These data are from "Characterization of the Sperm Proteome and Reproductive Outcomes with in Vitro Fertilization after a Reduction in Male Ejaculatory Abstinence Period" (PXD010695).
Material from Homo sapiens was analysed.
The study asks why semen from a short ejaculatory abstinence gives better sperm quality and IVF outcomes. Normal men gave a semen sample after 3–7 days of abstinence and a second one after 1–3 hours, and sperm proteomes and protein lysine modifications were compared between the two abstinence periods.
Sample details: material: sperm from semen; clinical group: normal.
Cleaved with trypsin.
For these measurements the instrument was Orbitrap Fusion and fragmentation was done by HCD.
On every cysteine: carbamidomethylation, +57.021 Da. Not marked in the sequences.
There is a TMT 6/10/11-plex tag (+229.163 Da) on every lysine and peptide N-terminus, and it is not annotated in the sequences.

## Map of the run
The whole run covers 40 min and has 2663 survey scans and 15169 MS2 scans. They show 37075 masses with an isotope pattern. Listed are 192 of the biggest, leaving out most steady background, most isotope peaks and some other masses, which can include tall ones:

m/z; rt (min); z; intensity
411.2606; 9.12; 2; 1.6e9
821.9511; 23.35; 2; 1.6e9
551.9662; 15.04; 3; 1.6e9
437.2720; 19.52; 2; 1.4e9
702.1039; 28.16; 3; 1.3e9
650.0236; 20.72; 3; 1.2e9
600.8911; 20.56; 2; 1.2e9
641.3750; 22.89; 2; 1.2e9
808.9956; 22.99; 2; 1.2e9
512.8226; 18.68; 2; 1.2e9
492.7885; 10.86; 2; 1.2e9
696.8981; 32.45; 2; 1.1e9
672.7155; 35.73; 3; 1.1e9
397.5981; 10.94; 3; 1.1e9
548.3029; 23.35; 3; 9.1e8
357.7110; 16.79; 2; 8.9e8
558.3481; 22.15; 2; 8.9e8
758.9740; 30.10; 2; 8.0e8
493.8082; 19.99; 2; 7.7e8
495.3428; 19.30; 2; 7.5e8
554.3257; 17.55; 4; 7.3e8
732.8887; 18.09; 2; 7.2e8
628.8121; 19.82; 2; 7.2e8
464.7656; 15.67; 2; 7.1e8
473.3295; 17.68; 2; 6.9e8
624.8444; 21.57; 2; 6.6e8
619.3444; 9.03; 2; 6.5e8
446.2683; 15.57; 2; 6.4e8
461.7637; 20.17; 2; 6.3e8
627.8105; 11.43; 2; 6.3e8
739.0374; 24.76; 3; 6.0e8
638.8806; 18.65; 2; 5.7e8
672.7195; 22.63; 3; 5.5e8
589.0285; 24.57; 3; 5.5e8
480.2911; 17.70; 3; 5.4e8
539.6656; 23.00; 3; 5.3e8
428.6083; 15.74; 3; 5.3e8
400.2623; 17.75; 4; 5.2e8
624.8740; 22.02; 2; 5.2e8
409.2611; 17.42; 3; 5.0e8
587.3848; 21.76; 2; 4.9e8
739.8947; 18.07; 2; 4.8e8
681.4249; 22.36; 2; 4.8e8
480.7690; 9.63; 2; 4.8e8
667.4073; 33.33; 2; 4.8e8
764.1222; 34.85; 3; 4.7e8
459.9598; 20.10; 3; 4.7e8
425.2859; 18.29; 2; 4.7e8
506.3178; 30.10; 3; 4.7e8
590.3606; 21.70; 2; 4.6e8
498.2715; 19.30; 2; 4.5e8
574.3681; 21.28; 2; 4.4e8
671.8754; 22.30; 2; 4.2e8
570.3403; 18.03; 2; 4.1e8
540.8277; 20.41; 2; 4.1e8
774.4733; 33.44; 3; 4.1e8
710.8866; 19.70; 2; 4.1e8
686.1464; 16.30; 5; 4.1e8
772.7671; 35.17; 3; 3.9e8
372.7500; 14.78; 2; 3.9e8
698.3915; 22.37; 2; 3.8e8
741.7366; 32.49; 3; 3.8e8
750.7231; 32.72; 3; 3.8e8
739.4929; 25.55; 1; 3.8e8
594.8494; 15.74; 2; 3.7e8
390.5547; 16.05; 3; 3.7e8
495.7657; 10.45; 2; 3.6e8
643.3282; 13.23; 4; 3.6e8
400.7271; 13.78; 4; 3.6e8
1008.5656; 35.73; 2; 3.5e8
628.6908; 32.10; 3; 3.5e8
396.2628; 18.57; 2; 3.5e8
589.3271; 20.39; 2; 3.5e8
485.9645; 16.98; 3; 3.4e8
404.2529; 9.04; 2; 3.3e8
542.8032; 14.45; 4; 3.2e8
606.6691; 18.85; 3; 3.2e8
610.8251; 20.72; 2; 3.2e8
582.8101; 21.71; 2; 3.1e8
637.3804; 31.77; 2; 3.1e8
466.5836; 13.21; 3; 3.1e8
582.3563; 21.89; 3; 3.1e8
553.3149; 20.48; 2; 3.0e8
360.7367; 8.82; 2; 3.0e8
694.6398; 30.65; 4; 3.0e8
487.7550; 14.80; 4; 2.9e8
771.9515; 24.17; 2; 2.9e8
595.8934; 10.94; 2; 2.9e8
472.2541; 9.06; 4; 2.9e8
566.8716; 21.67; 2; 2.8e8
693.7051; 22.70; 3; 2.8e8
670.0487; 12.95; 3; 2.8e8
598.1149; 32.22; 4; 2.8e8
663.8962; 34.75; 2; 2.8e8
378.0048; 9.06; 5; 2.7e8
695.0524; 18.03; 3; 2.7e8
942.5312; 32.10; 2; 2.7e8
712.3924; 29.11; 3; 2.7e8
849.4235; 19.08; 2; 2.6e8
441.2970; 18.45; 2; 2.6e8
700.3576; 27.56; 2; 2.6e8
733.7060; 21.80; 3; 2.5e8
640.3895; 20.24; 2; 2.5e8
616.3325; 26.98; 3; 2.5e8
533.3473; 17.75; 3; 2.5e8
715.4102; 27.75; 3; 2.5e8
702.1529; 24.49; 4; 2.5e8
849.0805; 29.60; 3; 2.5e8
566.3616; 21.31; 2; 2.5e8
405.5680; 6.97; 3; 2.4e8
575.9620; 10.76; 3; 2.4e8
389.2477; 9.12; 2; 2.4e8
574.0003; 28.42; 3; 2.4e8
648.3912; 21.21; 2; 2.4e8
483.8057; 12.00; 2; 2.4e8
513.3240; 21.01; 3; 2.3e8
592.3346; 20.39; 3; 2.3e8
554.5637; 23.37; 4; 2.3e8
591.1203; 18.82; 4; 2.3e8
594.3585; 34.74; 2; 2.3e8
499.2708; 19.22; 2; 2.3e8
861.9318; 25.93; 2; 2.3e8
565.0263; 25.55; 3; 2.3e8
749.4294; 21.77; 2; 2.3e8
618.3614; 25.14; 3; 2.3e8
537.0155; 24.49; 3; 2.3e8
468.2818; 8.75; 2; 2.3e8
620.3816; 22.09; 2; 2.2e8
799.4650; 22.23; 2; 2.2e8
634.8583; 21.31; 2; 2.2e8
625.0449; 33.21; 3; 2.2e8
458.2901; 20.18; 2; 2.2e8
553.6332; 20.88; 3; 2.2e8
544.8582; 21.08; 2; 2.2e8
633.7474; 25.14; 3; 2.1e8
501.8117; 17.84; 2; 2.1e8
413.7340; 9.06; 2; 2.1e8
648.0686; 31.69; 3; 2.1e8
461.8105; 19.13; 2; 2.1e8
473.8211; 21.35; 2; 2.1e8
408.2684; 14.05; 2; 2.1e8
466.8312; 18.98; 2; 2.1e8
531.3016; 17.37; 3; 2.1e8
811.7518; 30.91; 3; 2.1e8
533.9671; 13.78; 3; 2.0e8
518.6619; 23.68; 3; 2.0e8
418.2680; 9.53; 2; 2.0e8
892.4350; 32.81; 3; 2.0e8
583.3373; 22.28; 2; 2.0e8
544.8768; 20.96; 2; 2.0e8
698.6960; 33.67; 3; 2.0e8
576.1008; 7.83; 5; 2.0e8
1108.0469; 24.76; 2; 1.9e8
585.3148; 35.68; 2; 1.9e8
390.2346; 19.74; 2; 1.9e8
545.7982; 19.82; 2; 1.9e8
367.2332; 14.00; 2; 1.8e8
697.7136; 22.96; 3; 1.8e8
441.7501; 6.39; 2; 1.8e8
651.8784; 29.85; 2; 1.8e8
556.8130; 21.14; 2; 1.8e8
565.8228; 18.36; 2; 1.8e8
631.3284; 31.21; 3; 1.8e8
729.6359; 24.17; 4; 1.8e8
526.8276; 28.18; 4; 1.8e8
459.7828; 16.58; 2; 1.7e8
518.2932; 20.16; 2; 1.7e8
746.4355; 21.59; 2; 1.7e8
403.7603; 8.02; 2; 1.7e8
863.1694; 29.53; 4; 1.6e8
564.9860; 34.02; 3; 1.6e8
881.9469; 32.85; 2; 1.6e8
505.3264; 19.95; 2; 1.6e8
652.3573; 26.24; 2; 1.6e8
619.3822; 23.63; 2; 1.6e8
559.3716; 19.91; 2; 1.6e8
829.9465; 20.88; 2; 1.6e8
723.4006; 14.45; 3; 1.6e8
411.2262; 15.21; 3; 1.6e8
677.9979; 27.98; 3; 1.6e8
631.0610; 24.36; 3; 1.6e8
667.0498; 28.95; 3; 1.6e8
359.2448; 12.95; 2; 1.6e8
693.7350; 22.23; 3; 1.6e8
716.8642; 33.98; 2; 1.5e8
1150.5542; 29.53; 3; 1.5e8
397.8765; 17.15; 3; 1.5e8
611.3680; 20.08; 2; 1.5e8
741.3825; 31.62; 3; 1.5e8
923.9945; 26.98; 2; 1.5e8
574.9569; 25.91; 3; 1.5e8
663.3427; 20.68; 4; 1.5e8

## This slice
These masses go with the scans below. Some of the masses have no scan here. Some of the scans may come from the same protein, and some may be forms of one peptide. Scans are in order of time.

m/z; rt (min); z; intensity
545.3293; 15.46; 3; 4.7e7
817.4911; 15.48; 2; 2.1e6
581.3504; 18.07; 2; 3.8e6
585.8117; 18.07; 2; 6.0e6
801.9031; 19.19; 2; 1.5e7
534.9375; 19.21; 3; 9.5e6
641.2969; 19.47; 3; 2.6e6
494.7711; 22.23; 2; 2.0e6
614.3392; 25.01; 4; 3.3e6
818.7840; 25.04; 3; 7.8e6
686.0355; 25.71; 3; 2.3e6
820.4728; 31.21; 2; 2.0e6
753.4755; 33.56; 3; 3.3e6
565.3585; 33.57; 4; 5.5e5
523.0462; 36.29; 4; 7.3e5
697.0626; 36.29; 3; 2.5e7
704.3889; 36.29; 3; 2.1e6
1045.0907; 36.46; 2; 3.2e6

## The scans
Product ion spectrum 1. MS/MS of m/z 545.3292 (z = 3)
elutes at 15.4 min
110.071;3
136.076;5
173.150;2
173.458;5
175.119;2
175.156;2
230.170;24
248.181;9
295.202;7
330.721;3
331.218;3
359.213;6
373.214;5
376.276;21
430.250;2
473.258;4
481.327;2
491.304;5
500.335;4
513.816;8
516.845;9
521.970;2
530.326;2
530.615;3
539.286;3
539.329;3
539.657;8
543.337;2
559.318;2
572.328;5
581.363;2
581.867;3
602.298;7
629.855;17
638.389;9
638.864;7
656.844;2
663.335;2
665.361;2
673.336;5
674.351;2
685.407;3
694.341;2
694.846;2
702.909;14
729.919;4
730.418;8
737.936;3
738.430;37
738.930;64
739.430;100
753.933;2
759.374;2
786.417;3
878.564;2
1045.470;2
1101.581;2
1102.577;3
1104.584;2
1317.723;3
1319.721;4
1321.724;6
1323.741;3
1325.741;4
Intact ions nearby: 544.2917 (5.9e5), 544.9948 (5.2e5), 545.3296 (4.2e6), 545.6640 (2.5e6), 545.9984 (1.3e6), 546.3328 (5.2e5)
Putative peptide: ENEALKDK - very strong
Annotation: whole tag = 230.170; a1 = 331.218; b1 = 359.213; y1 = 376.276; b2 = 473.258; y4(2+) = 481.327; y2 = 491.304; y5(2+) = 516.845; p-18(3+) = 539.329; p-17(3+) = 539.657; y6(2+) = 581.363; b3 = 602.298; b7(2+) = 629.855; y7(2+) = 638.389; b4 = 673.336; b5 = 786.417

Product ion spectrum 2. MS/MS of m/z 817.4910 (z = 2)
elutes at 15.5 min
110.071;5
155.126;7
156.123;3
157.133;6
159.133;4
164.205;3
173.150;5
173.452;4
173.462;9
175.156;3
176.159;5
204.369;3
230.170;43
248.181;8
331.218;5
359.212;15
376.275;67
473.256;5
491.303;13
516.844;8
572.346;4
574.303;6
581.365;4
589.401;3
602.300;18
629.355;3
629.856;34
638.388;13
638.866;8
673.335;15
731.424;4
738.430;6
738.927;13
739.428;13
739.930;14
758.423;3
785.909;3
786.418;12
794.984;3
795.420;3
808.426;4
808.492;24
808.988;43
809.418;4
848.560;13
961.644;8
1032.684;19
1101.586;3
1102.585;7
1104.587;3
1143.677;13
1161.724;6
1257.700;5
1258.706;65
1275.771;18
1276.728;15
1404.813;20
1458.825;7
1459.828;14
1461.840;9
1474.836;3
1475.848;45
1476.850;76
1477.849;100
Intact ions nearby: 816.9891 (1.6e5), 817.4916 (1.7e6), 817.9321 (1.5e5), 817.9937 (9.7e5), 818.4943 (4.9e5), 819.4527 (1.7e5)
Same neutral mass as scan 1, at another charge and at about the same time. Recurring here: that scan's b4, b5, b7(2+), y1, y2, y5(2+), y6(2+) and y7(2+).
Putative peptide: ENEALKDK - very strong
Annotation: whole tag = 230.170; a1 = 331.218; b1 = 359.212; y1 = 376.275; b2 = 473.256; y2 = 491.303; y5(2+) = 516.844; b6(2+) = 572.346; a3 = 574.303; y6(2+) = 581.365; b3 = 602.300; b7(2+) = 629.856; y7(2+) = 638.388; b4 = 673.335; a5 = 758.423; b5 = 786.418; p-18(2+) = 808.492; p-18(2+) M+1 = 808.988; y3 = 848.560; y4 = 961.644; y5 = 1032.684; b6 = 1143.677; y6 = 1161.724; b7 = 1258.706; y7 = 1275.771

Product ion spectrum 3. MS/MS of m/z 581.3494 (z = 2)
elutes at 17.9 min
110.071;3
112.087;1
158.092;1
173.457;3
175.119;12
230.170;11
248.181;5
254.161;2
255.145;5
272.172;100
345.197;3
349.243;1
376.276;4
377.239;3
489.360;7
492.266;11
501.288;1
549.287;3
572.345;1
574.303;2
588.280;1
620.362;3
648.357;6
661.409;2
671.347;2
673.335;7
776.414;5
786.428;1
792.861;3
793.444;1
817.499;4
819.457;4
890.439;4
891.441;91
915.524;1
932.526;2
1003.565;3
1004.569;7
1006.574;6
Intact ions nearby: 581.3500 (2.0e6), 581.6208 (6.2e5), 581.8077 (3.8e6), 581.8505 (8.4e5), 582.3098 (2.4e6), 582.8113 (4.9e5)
Putative peptide: N(deam)GVGDIK - weak
Annotation: whole tag = 230.170; b1 = 345.197; y1 = 376.276; y2 = 489.360; b3 = 501.288; p-18(2+) = 572.345; y4 = 661.409; b5 = 673.335; y6 = 817.499

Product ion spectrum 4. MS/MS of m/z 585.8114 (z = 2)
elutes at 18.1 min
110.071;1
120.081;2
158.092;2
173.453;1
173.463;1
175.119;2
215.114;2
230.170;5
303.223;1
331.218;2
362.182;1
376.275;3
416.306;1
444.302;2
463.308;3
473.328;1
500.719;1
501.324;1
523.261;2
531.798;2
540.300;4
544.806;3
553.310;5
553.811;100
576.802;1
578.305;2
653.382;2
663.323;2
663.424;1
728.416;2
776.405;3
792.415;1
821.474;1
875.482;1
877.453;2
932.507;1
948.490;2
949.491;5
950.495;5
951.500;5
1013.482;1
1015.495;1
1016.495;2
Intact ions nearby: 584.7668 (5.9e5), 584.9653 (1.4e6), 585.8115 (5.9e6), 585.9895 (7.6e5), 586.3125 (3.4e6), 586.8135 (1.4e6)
Putative peptide: TLGM(ox)GSFGR - strong
Annotation: immonium F = 120.081; y1-17 = 158.092; y1 = 175.119; y2-17 = 215.114; whole tag = 230.170; a1 = 303.223; b1 = 331.218; y3-17 = 362.182; a2 = 416.306; b2 = 444.302; a3 = 473.328; b3 = 501.324; y5 = 523.261; p-64(2+) = 553.811; p-18(2+) = 576.802; y7-64 = 663.323; b6-64 = 728.416; y8-64 = 776.405; b6 = 792.415; b7-64 = 875.482; b8-64 = 932.507

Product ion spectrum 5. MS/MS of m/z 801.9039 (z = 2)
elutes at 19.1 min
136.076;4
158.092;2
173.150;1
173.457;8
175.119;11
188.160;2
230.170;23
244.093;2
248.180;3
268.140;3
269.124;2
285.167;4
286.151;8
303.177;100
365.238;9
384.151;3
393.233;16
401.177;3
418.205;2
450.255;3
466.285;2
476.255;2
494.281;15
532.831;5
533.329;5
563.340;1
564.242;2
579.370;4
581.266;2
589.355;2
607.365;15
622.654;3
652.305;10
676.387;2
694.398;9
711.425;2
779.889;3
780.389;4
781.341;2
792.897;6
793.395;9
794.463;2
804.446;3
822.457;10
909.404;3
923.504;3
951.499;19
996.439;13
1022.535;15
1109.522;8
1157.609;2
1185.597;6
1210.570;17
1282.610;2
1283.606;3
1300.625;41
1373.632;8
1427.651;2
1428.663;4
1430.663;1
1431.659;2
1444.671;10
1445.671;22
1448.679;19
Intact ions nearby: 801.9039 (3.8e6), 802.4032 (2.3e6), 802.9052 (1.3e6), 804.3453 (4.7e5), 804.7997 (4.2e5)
Putative peptide: YTISQEAYDQR - very strong
Annotation: immonium Y = 136.076; y1-17 = 158.092; y1 = 175.119; whole tag = 230.170; internal DQ = 244.093; y2-18 = 285.167; y2-17 = 286.151; y2 = 303.177; a1 = 365.238; b1 = 393.233; y3-17 = 401.177; y3 = 418.205; a2 = 466.285; b2 = 494.281; y4-17 = 564.242; a3 = 579.370; y4 = 581.266; b3-18 = 589.355; b3 = 607.365; y5 = 652.305; b4-18 = 676.387; b4 = 694.398; y6 = 781.341; p-18(2+) = 792.897; p-17(2+) = 793.395; a5 = 794.463; b5-18 = 804.446; b5 = 822.457; y7 = 909.404; a6 = 923.504; b6 = 951.499; y8 = 996.439; b7 = 1022.535; y9 = 1109.522; a8 = 1157.609; b8 = 1185.597; y10 = 1210.570; b9-18 = 1282.610; b9-17 = 1283.606; b9 = 1300.625

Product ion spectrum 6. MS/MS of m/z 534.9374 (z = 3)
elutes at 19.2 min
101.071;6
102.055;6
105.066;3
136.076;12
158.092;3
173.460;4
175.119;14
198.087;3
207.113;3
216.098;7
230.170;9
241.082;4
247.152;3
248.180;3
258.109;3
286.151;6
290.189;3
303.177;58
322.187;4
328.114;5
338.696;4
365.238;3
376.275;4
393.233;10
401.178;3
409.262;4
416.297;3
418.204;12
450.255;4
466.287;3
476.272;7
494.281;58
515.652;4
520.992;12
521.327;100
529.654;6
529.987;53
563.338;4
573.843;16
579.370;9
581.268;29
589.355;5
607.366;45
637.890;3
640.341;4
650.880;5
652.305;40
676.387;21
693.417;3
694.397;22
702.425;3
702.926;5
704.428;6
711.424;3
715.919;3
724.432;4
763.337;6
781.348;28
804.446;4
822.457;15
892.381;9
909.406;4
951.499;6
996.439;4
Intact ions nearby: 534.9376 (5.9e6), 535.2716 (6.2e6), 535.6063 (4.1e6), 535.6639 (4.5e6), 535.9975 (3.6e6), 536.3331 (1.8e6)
The same neutral mass as scan 5, at another charge and at about the same time. Shared peaks include that scan's y1, y2, y3, y4, y5, y6, y7 and y8.
Putative peptide: YTISQEAYDQR - very strong
Annotation: immonium Q = 101.071; immonium E = 102.055; immonium Y = 136.076; y1-17 = 158.092; y1 = 175.119; internal SQ-18 = 198.087; internal SQ = 216.098; whole tag = 230.170; internal QE = 258.109; y2-17 = 286.151; y2 = 303.177; a1 = 365.238; b1 = 393.233; y3-17 = 401.178; y3 = 418.204; a2 = 466.287; b2-18 = 476.272; b2 = 494.281; a3 = 579.370; y4 = 581.268; b3-18 = 589.355; b3 = 607.366; y5 = 652.305; b4-18 = 676.387; b4 = 694.397; y6-18 = 763.337; y6 = 781.348; b5-18 = 804.446; b5 = 822.457; y7-17 = 892.381; y7 = 909.406; b6 = 951.499; y8 = 996.439

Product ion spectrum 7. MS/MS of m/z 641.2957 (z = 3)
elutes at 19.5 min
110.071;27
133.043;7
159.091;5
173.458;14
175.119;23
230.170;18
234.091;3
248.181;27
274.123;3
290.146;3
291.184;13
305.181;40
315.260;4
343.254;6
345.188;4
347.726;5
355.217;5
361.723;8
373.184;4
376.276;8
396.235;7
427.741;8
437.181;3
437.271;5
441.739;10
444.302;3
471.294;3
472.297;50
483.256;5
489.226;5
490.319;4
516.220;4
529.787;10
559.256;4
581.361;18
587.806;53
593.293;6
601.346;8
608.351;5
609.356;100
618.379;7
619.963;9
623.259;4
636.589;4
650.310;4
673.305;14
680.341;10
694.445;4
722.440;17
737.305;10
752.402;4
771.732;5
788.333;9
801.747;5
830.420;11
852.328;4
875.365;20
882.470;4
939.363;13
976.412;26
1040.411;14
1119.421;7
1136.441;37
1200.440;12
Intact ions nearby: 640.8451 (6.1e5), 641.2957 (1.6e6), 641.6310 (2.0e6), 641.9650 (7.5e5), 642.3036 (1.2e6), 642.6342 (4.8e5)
Putative peptide: IEHICTSDNWM(ox)DR - very strong
Annotation: immonium H = 110.071; immonium C(cam) = 133.043; immonium W = 159.091; y1 = 175.119; whole tag = 230.170; internal IC = 274.123; y2 = 290.146; b3(2+) = 305.181; a1 = 315.260; b1 = 343.254; b4(2+) = 361.723; y3-64 = 373.184; y3 = 437.181; b5(2+) = 441.739; a2 = 444.302; b2 = 472.297; b6-18(2+) = 483.256; a3 = 581.361; b8(2+) = 593.293; b3 = 609.356; p-64(3+) = 619.963; y4 = 623.259; b9(2+) = 650.310; y5-64 = 673.305; a4 = 694.445; b4 = 722.440; y5 = 737.305; y6-64 = 788.333; y6 = 852.328; y7-64 = 875.365; b5 = 882.470; y7 = 939.363; y8-64 = 976.412; y8 = 1040.411; y9-64 = 1136.441; y9 = 1200.440

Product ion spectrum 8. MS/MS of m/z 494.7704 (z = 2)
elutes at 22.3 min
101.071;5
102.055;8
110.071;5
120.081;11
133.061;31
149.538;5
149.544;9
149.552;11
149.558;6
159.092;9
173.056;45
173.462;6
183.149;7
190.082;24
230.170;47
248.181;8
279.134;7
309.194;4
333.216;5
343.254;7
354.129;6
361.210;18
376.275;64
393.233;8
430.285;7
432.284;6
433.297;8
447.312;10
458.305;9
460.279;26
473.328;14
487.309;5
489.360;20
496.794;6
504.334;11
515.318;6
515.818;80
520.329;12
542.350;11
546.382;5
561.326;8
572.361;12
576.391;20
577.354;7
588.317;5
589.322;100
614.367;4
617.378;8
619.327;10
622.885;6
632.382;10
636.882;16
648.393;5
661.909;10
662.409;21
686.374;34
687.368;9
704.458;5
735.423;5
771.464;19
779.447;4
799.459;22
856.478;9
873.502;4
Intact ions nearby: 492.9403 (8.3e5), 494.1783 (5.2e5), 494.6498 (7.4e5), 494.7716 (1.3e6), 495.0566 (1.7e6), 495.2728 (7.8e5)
Putative peptide: MVEPIGN - very strong
Annotation: immonium E = 102.055; y1 = 133.061; y2-17 = 173.056; y2 = 190.082; whole tag = 230.170; a1 = 333.216; b1 = 361.210; a2 = 432.284; b2 = 460.279; a3 = 561.326; b3 = 589.322; b4 = 686.374; a5 = 771.464; b5 = 799.459; b6 = 856.478

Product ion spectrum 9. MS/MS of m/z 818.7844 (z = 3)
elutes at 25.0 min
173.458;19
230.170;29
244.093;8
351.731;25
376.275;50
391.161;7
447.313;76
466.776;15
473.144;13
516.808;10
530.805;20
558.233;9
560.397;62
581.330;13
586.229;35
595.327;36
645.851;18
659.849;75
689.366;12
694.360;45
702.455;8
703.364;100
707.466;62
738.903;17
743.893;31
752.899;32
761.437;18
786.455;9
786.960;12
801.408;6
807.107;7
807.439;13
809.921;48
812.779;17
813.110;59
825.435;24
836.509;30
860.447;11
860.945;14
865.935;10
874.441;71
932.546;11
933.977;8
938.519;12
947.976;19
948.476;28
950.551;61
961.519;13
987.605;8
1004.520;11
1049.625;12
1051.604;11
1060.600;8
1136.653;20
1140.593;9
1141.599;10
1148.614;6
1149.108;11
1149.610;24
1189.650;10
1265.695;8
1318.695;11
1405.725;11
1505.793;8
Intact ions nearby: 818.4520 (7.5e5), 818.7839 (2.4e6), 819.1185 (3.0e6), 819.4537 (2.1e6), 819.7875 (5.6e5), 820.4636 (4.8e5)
Putative peptide: KDTEQEESVNEFLAK - very strong
Annotation: whole tag = 230.170; internal NE = 244.093; b2(2+) = 351.731; y1 = 376.275; internal NEF = 391.161; y2 = 447.313; b4(2+) = 466.776; b5(2+) = 530.805; y3 = 560.397; b6(2+) = 595.327; b7(2+) = 659.849; b8-18(2+) = 694.360; b2 = 702.455; b8(2+) = 703.364; y4 = 707.466; b9-18(2+) = 743.893; b9(2+) = 752.899; b10-17(2+) = 801.408; b10(2+) = 809.921; p-18(3+) = 812.779; p-17(3+) = 813.110; y5 = 836.509; b11-17(2+) = 865.935; b11(2+) = 874.441; b4 = 932.546; b12(2+) = 947.976; b12(2+) M+1 = 948.476; y6 = 950.551; b13(2+) = 1004.520; y7 = 1049.625; b5 = 1060.600; y8 = 1136.653; b6 = 1189.650; y9 = 1265.695; b7 = 1318.695; b8 = 1405.725

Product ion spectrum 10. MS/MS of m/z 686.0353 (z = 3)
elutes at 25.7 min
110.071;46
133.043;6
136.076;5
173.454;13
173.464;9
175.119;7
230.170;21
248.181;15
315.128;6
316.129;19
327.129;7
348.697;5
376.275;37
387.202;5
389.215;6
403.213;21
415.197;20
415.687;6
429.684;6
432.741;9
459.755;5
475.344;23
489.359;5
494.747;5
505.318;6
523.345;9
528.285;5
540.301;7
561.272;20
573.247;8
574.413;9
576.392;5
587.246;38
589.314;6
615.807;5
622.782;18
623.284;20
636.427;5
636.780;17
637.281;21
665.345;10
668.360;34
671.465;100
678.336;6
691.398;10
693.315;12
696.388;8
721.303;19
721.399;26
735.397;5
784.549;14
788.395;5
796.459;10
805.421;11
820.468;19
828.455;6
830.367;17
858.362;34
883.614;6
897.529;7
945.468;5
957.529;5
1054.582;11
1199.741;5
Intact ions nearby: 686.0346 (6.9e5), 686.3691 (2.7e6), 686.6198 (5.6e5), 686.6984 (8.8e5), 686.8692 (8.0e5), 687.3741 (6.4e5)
Putative peptide: TDDCHPW(diox)VLPVVK - strong
Annotation: immonium H = 110.071; immonium C(cam) = 133.043; whole tag = 230.170; internal PW(diox) = 316.129; y1 = 376.275; internal PW(diox)V = 415.197; b5(2+) = 429.684; y2 = 475.344; internal PW(diox)VL = 528.285; b3 = 561.272; y3 = 574.413; b7(2+) = 587.246; b8(2+) = 636.780; b8(2+) M+1 = 637.281; y4 = 671.465; b9(2+) = 693.315; b4 = 721.303; y5 = 784.549; a5 = 830.367; b5 = 858.362; y6 = 883.614

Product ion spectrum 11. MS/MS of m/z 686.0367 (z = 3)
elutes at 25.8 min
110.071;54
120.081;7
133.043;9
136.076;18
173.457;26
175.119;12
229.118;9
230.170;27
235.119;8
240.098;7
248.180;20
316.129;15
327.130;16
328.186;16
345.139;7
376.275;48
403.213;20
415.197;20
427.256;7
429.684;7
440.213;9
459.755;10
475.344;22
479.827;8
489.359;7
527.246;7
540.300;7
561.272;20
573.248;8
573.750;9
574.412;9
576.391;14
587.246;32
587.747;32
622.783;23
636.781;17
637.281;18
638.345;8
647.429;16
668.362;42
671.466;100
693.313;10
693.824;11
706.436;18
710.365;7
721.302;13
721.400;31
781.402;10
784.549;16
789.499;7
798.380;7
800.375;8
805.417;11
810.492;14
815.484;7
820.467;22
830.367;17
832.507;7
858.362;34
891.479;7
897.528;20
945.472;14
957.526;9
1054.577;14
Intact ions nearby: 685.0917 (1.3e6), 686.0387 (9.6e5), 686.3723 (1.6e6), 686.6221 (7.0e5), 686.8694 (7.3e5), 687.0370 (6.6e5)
The same precursor as scan 10 and at about the same time. The peaks in common include scan 10's b5(2+), b7(2+), b8(2+), y1, y2, y3, y4 and y5.
Putative peptide: TDDCHPW(diox)VLPVVK - strong
Annotation: immonium H = 110.071; immonium C(cam) = 133.043; whole tag = 230.170; y1 = 376.275; internal PW(diox)V = 415.197; b5(2+) = 429.684; y2 = 475.344; b3 = 561.272; y3 = 574.412; b7(2+) = 587.246; b7(2+) M+1 = 587.747; b8(2+) = 636.781; b8(2+) M+1 = 637.281; y4 = 671.466; b4 = 721.302; y5 = 784.549; a5 = 830.367; b5 = 858.362

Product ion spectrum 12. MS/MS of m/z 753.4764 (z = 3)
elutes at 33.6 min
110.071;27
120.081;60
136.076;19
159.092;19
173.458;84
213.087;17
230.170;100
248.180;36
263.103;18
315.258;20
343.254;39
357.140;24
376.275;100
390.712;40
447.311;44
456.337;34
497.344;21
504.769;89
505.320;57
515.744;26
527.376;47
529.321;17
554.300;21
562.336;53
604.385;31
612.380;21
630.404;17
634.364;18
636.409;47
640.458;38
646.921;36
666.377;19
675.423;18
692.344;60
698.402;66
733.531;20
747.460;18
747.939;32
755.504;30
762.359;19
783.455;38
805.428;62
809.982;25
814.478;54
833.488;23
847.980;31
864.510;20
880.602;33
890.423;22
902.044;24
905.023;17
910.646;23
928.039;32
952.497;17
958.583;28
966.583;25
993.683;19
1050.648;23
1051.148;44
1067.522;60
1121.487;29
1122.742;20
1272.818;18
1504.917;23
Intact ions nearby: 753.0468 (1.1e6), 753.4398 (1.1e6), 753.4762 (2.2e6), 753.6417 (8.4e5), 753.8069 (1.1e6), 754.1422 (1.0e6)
Putative peptide: LLALNPDAVELFKK - very strong
Annotation: immonium F = 120.081; whole tag = 230.170; a1 = 315.258; b1 = 343.254; y1 = 376.275; b2 = 456.337; y4(2+) = 497.344; b3 = 527.376; b4 = 640.458; y7(2+) = 646.921; y2 = 733.531; internal ELFK = 747.460; y10(2+) = 809.982; y3 = 880.602; y12(2+) = 902.044; y13(2+) = 958.583; b7 = 966.583; y4 = 993.683; y9 = 1504.917

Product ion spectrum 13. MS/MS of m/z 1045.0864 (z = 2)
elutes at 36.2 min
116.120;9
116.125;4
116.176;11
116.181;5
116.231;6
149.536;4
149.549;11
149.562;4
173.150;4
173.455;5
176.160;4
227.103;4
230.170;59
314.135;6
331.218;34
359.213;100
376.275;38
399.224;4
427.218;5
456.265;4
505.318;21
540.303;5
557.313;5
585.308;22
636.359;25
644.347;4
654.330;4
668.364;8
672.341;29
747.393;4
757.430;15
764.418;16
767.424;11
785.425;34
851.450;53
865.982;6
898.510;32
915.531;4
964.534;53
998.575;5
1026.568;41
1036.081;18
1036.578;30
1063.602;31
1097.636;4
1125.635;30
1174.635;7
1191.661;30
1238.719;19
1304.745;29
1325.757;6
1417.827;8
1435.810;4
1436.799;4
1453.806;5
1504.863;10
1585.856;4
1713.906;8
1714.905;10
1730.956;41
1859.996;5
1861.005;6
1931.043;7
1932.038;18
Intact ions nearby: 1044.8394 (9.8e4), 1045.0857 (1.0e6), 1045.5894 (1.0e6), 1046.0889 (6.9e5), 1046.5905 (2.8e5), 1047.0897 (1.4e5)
Putative peptide: EPESILQVLSQMEK - very strong
Annotation: internal PE = 227.103; whole tag = 230.170; internal PES = 314.135; a1 = 331.218; b1 = 359.213; y1 = 376.275; internal PESI = 427.218; b2 = 456.265; y2 = 505.318; internal PESIL = 540.303; a3 = 557.313; b3 = 585.308; y3 = 636.359; a4 = 644.347; b4-18 = 654.330; internal PESILQ = 668.364; b4 = 672.341; y4-17 = 747.393; a5 = 757.430; y4 = 764.418; b5 = 785.425; y5 = 851.450; y13(2+) = 865.982; b6 = 898.510; y6 = 964.534; a7 = 998.575; b7 = 1026.568; p-18(2+) = 1036.081; p-17(2+) = 1036.578; y7 = 1063.602; a8 = 1097.636; b8 = 1125.635; y8-17 = 1174.635; y8 = 1191.661; b9 = 1238.719; y9 = 1304.745; b10 = 1325.757; y10 = 1417.827; b11-18 = 1435.810; b11 = 1453.806; y11 = 1504.863; b13 = 1713.906; b13 M+1 = 1714.905; y13 = 1730.956

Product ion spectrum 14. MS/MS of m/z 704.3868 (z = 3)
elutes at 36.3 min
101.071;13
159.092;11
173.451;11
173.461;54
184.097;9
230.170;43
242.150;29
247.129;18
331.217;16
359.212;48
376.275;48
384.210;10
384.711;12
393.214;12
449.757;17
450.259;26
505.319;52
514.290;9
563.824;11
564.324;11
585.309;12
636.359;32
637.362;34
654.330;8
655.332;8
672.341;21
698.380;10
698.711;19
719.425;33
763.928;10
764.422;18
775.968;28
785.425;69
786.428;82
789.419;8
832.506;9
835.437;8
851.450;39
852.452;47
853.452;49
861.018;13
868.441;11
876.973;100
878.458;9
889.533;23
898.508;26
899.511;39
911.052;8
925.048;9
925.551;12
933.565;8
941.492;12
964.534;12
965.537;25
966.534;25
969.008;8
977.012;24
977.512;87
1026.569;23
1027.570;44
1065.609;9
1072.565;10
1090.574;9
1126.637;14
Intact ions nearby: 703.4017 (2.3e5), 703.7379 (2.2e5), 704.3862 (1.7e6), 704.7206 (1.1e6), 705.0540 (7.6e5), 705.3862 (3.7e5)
Putative peptide: no confident match

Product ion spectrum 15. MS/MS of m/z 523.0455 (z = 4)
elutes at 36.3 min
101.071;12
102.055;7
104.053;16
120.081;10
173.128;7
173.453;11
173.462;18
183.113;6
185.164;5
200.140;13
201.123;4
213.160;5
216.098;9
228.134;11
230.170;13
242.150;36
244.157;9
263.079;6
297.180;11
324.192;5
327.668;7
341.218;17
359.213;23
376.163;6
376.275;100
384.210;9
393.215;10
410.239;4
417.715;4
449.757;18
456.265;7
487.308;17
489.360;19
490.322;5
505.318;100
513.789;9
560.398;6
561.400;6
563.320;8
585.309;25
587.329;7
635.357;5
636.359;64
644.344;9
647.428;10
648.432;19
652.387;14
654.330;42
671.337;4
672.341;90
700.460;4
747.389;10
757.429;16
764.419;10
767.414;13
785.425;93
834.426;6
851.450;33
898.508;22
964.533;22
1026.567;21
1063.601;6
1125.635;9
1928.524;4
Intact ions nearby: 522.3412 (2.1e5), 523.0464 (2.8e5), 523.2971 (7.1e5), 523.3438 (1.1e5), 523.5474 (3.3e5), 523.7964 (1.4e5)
The same neutral mass as scan 13, in a different charge state and at about the same time. Shared peaks include that scan's b8, y1, y2, y3, y4, y5, y6 and y7.
Putative peptide: EPESILQVLSQMEK - very strong
Annotation: immonium Q = 101.071; immonium E = 102.055; immonium M = 104.053; internal SI-28 = 173.128; internal SI-18 = 183.113; internal VL-28 = 185.164; internal QV-28 = 200.140; internal SI = 201.123; internal VL = 213.160; internal SQ = 216.098; internal QV = 228.134; whole tag = 230.170; internal LQ = 242.150; y2-18(2+) = 244.157; internal LQV = 341.218; b1 = 359.213; y1 = 376.275; y5-17(2+) = 417.715; b2 = 456.265; y2-18 = 487.308; y2 = 505.318; b3 = 585.309; y8-18(2+) = 587.329; y3 = 636.359; a4 = 644.344; b4-18 = 654.330; b4 = 672.341; y4-17 = 747.389; a5 = 757.429; y4 = 764.419; b5-18 = 767.414; b5 = 785.425; y5-17 = 834.426; y5 = 851.450; b6 = 898.508; y6 = 964.533; b7 = 1026.567; y7 = 1063.601; b8 = 1125.635

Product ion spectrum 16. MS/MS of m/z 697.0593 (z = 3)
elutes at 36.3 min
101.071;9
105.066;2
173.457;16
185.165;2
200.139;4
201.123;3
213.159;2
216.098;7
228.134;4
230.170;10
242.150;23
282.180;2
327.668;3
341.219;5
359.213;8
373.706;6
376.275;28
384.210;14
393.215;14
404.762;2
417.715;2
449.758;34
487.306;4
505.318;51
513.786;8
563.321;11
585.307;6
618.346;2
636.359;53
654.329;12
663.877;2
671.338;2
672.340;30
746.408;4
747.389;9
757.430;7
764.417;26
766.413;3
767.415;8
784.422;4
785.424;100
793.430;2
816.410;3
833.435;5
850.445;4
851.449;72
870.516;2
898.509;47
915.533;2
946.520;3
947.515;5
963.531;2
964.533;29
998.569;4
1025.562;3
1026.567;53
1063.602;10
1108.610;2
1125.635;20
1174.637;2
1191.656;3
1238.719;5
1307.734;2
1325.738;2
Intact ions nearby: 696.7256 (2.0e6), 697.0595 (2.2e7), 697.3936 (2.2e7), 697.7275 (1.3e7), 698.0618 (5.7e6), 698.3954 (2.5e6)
The same neutral mass as scan 13, in a different charge state and at about the same time. The peaks in common include that scan's y1, y2, y3, y4, y5, y6, y7 and y8.
Putative peptide: EPESILQVLSQMEK - very strong
Annotation: immonium Q = 101.071; internal VL-28 = 185.165; internal QV-28 = 200.139; internal SI = 201.123; internal VL = 213.159; internal SQ = 216.098; internal QV = 228.134; whole tag = 230.170; internal LQ = 242.150; internal LQV = 341.219; b1 = 359.213; y4-18(2+) = 373.706; y1 = 376.275; y5-17(2+) = 417.715; y2-18 = 487.306; y2 = 505.318; b3 = 585.307; y3-18 = 618.346; y3 = 636.359; b4-18 = 654.329; b4 = 672.340; y4-18 = 746.408; y4-17 = 747.389; a5 = 757.430; y4 = 764.417; b5-18 = 767.415; b5 = 785.424; y5-18 = 833.435; y5 = 851.449; a6 = 870.516; b6 = 898.509; y6-18 = 946.520; y6-17 = 947.515; y6 = 964.533; a7 = 998.569; b7 = 1026.567; y7 = 1063.602; b8-17 = 1108.610; b8 = 1125.635; y8-17 = 1174.637; y8 = 1191.656; b9 = 1238.719; b10-18 = 1307.734

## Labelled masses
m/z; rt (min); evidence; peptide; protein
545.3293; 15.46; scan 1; ENEALKDK; EDDM3B
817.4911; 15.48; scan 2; ENEALKDK; EDDM3B
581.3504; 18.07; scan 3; N(deam)GVGDIK (uncertain); PRKACG, if the peptide is right
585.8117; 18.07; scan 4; TLGM(ox)GSFGR; PRKACG
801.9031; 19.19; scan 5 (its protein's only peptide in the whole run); YTISQEAYDQR; TBCB (rests on one peptide)
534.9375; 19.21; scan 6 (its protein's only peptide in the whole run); YTISQEAYDQR; TBCB (rests on one peptide)
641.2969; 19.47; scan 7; IEHICTSDNWM(ox)DR; EDDM3B
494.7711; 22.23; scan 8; MVEPIGN; EDDM3B
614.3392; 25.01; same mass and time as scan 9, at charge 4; KDTEQEESVNEFLAK; PRKACG
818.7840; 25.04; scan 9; KDTEQEESVNEFLAK; PRKACG
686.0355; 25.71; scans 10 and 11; TDDCHPW(diox)VLPVVK; GOT1
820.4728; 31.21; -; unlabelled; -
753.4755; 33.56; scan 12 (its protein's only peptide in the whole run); LLALNPDAVELFKK; UBAC1 (rests on one peptide)
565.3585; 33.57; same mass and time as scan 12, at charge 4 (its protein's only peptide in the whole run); LLALNPDAVELFKK; UBAC1 (rests on one peptide)
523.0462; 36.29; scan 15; EPESILQVLSQMEK; GOT1
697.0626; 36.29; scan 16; EPESILQVLSQMEK; GOT1
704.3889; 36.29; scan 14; unlabelled; -
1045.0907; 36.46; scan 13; EPESILQVLSQMEK; GOT1

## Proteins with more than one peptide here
- Scans 1, 2, 7 and 8: 3 peptides of Epididymal secretory protein E3-beta (EDDM3B, P56851). These scans cover residues 56-63, 76-88 and 141-147 of its 147 residues.
- Scans 4 and 9: 2 peptides of cAMP-dependent protein kinase catalytic subunit gamma (PRKACG, P22612). These scans cover residues 8-22 and 49-57 of its 351 residues. Scan 3 may belong here too.
- Scans 10, 11, 13, 15 and 16: 2 peptides of Aspartate aminotransferase, cytoplasmic (GOT1, P17174). These scans cover residues 43-55 and 277-290 of its 413 residues.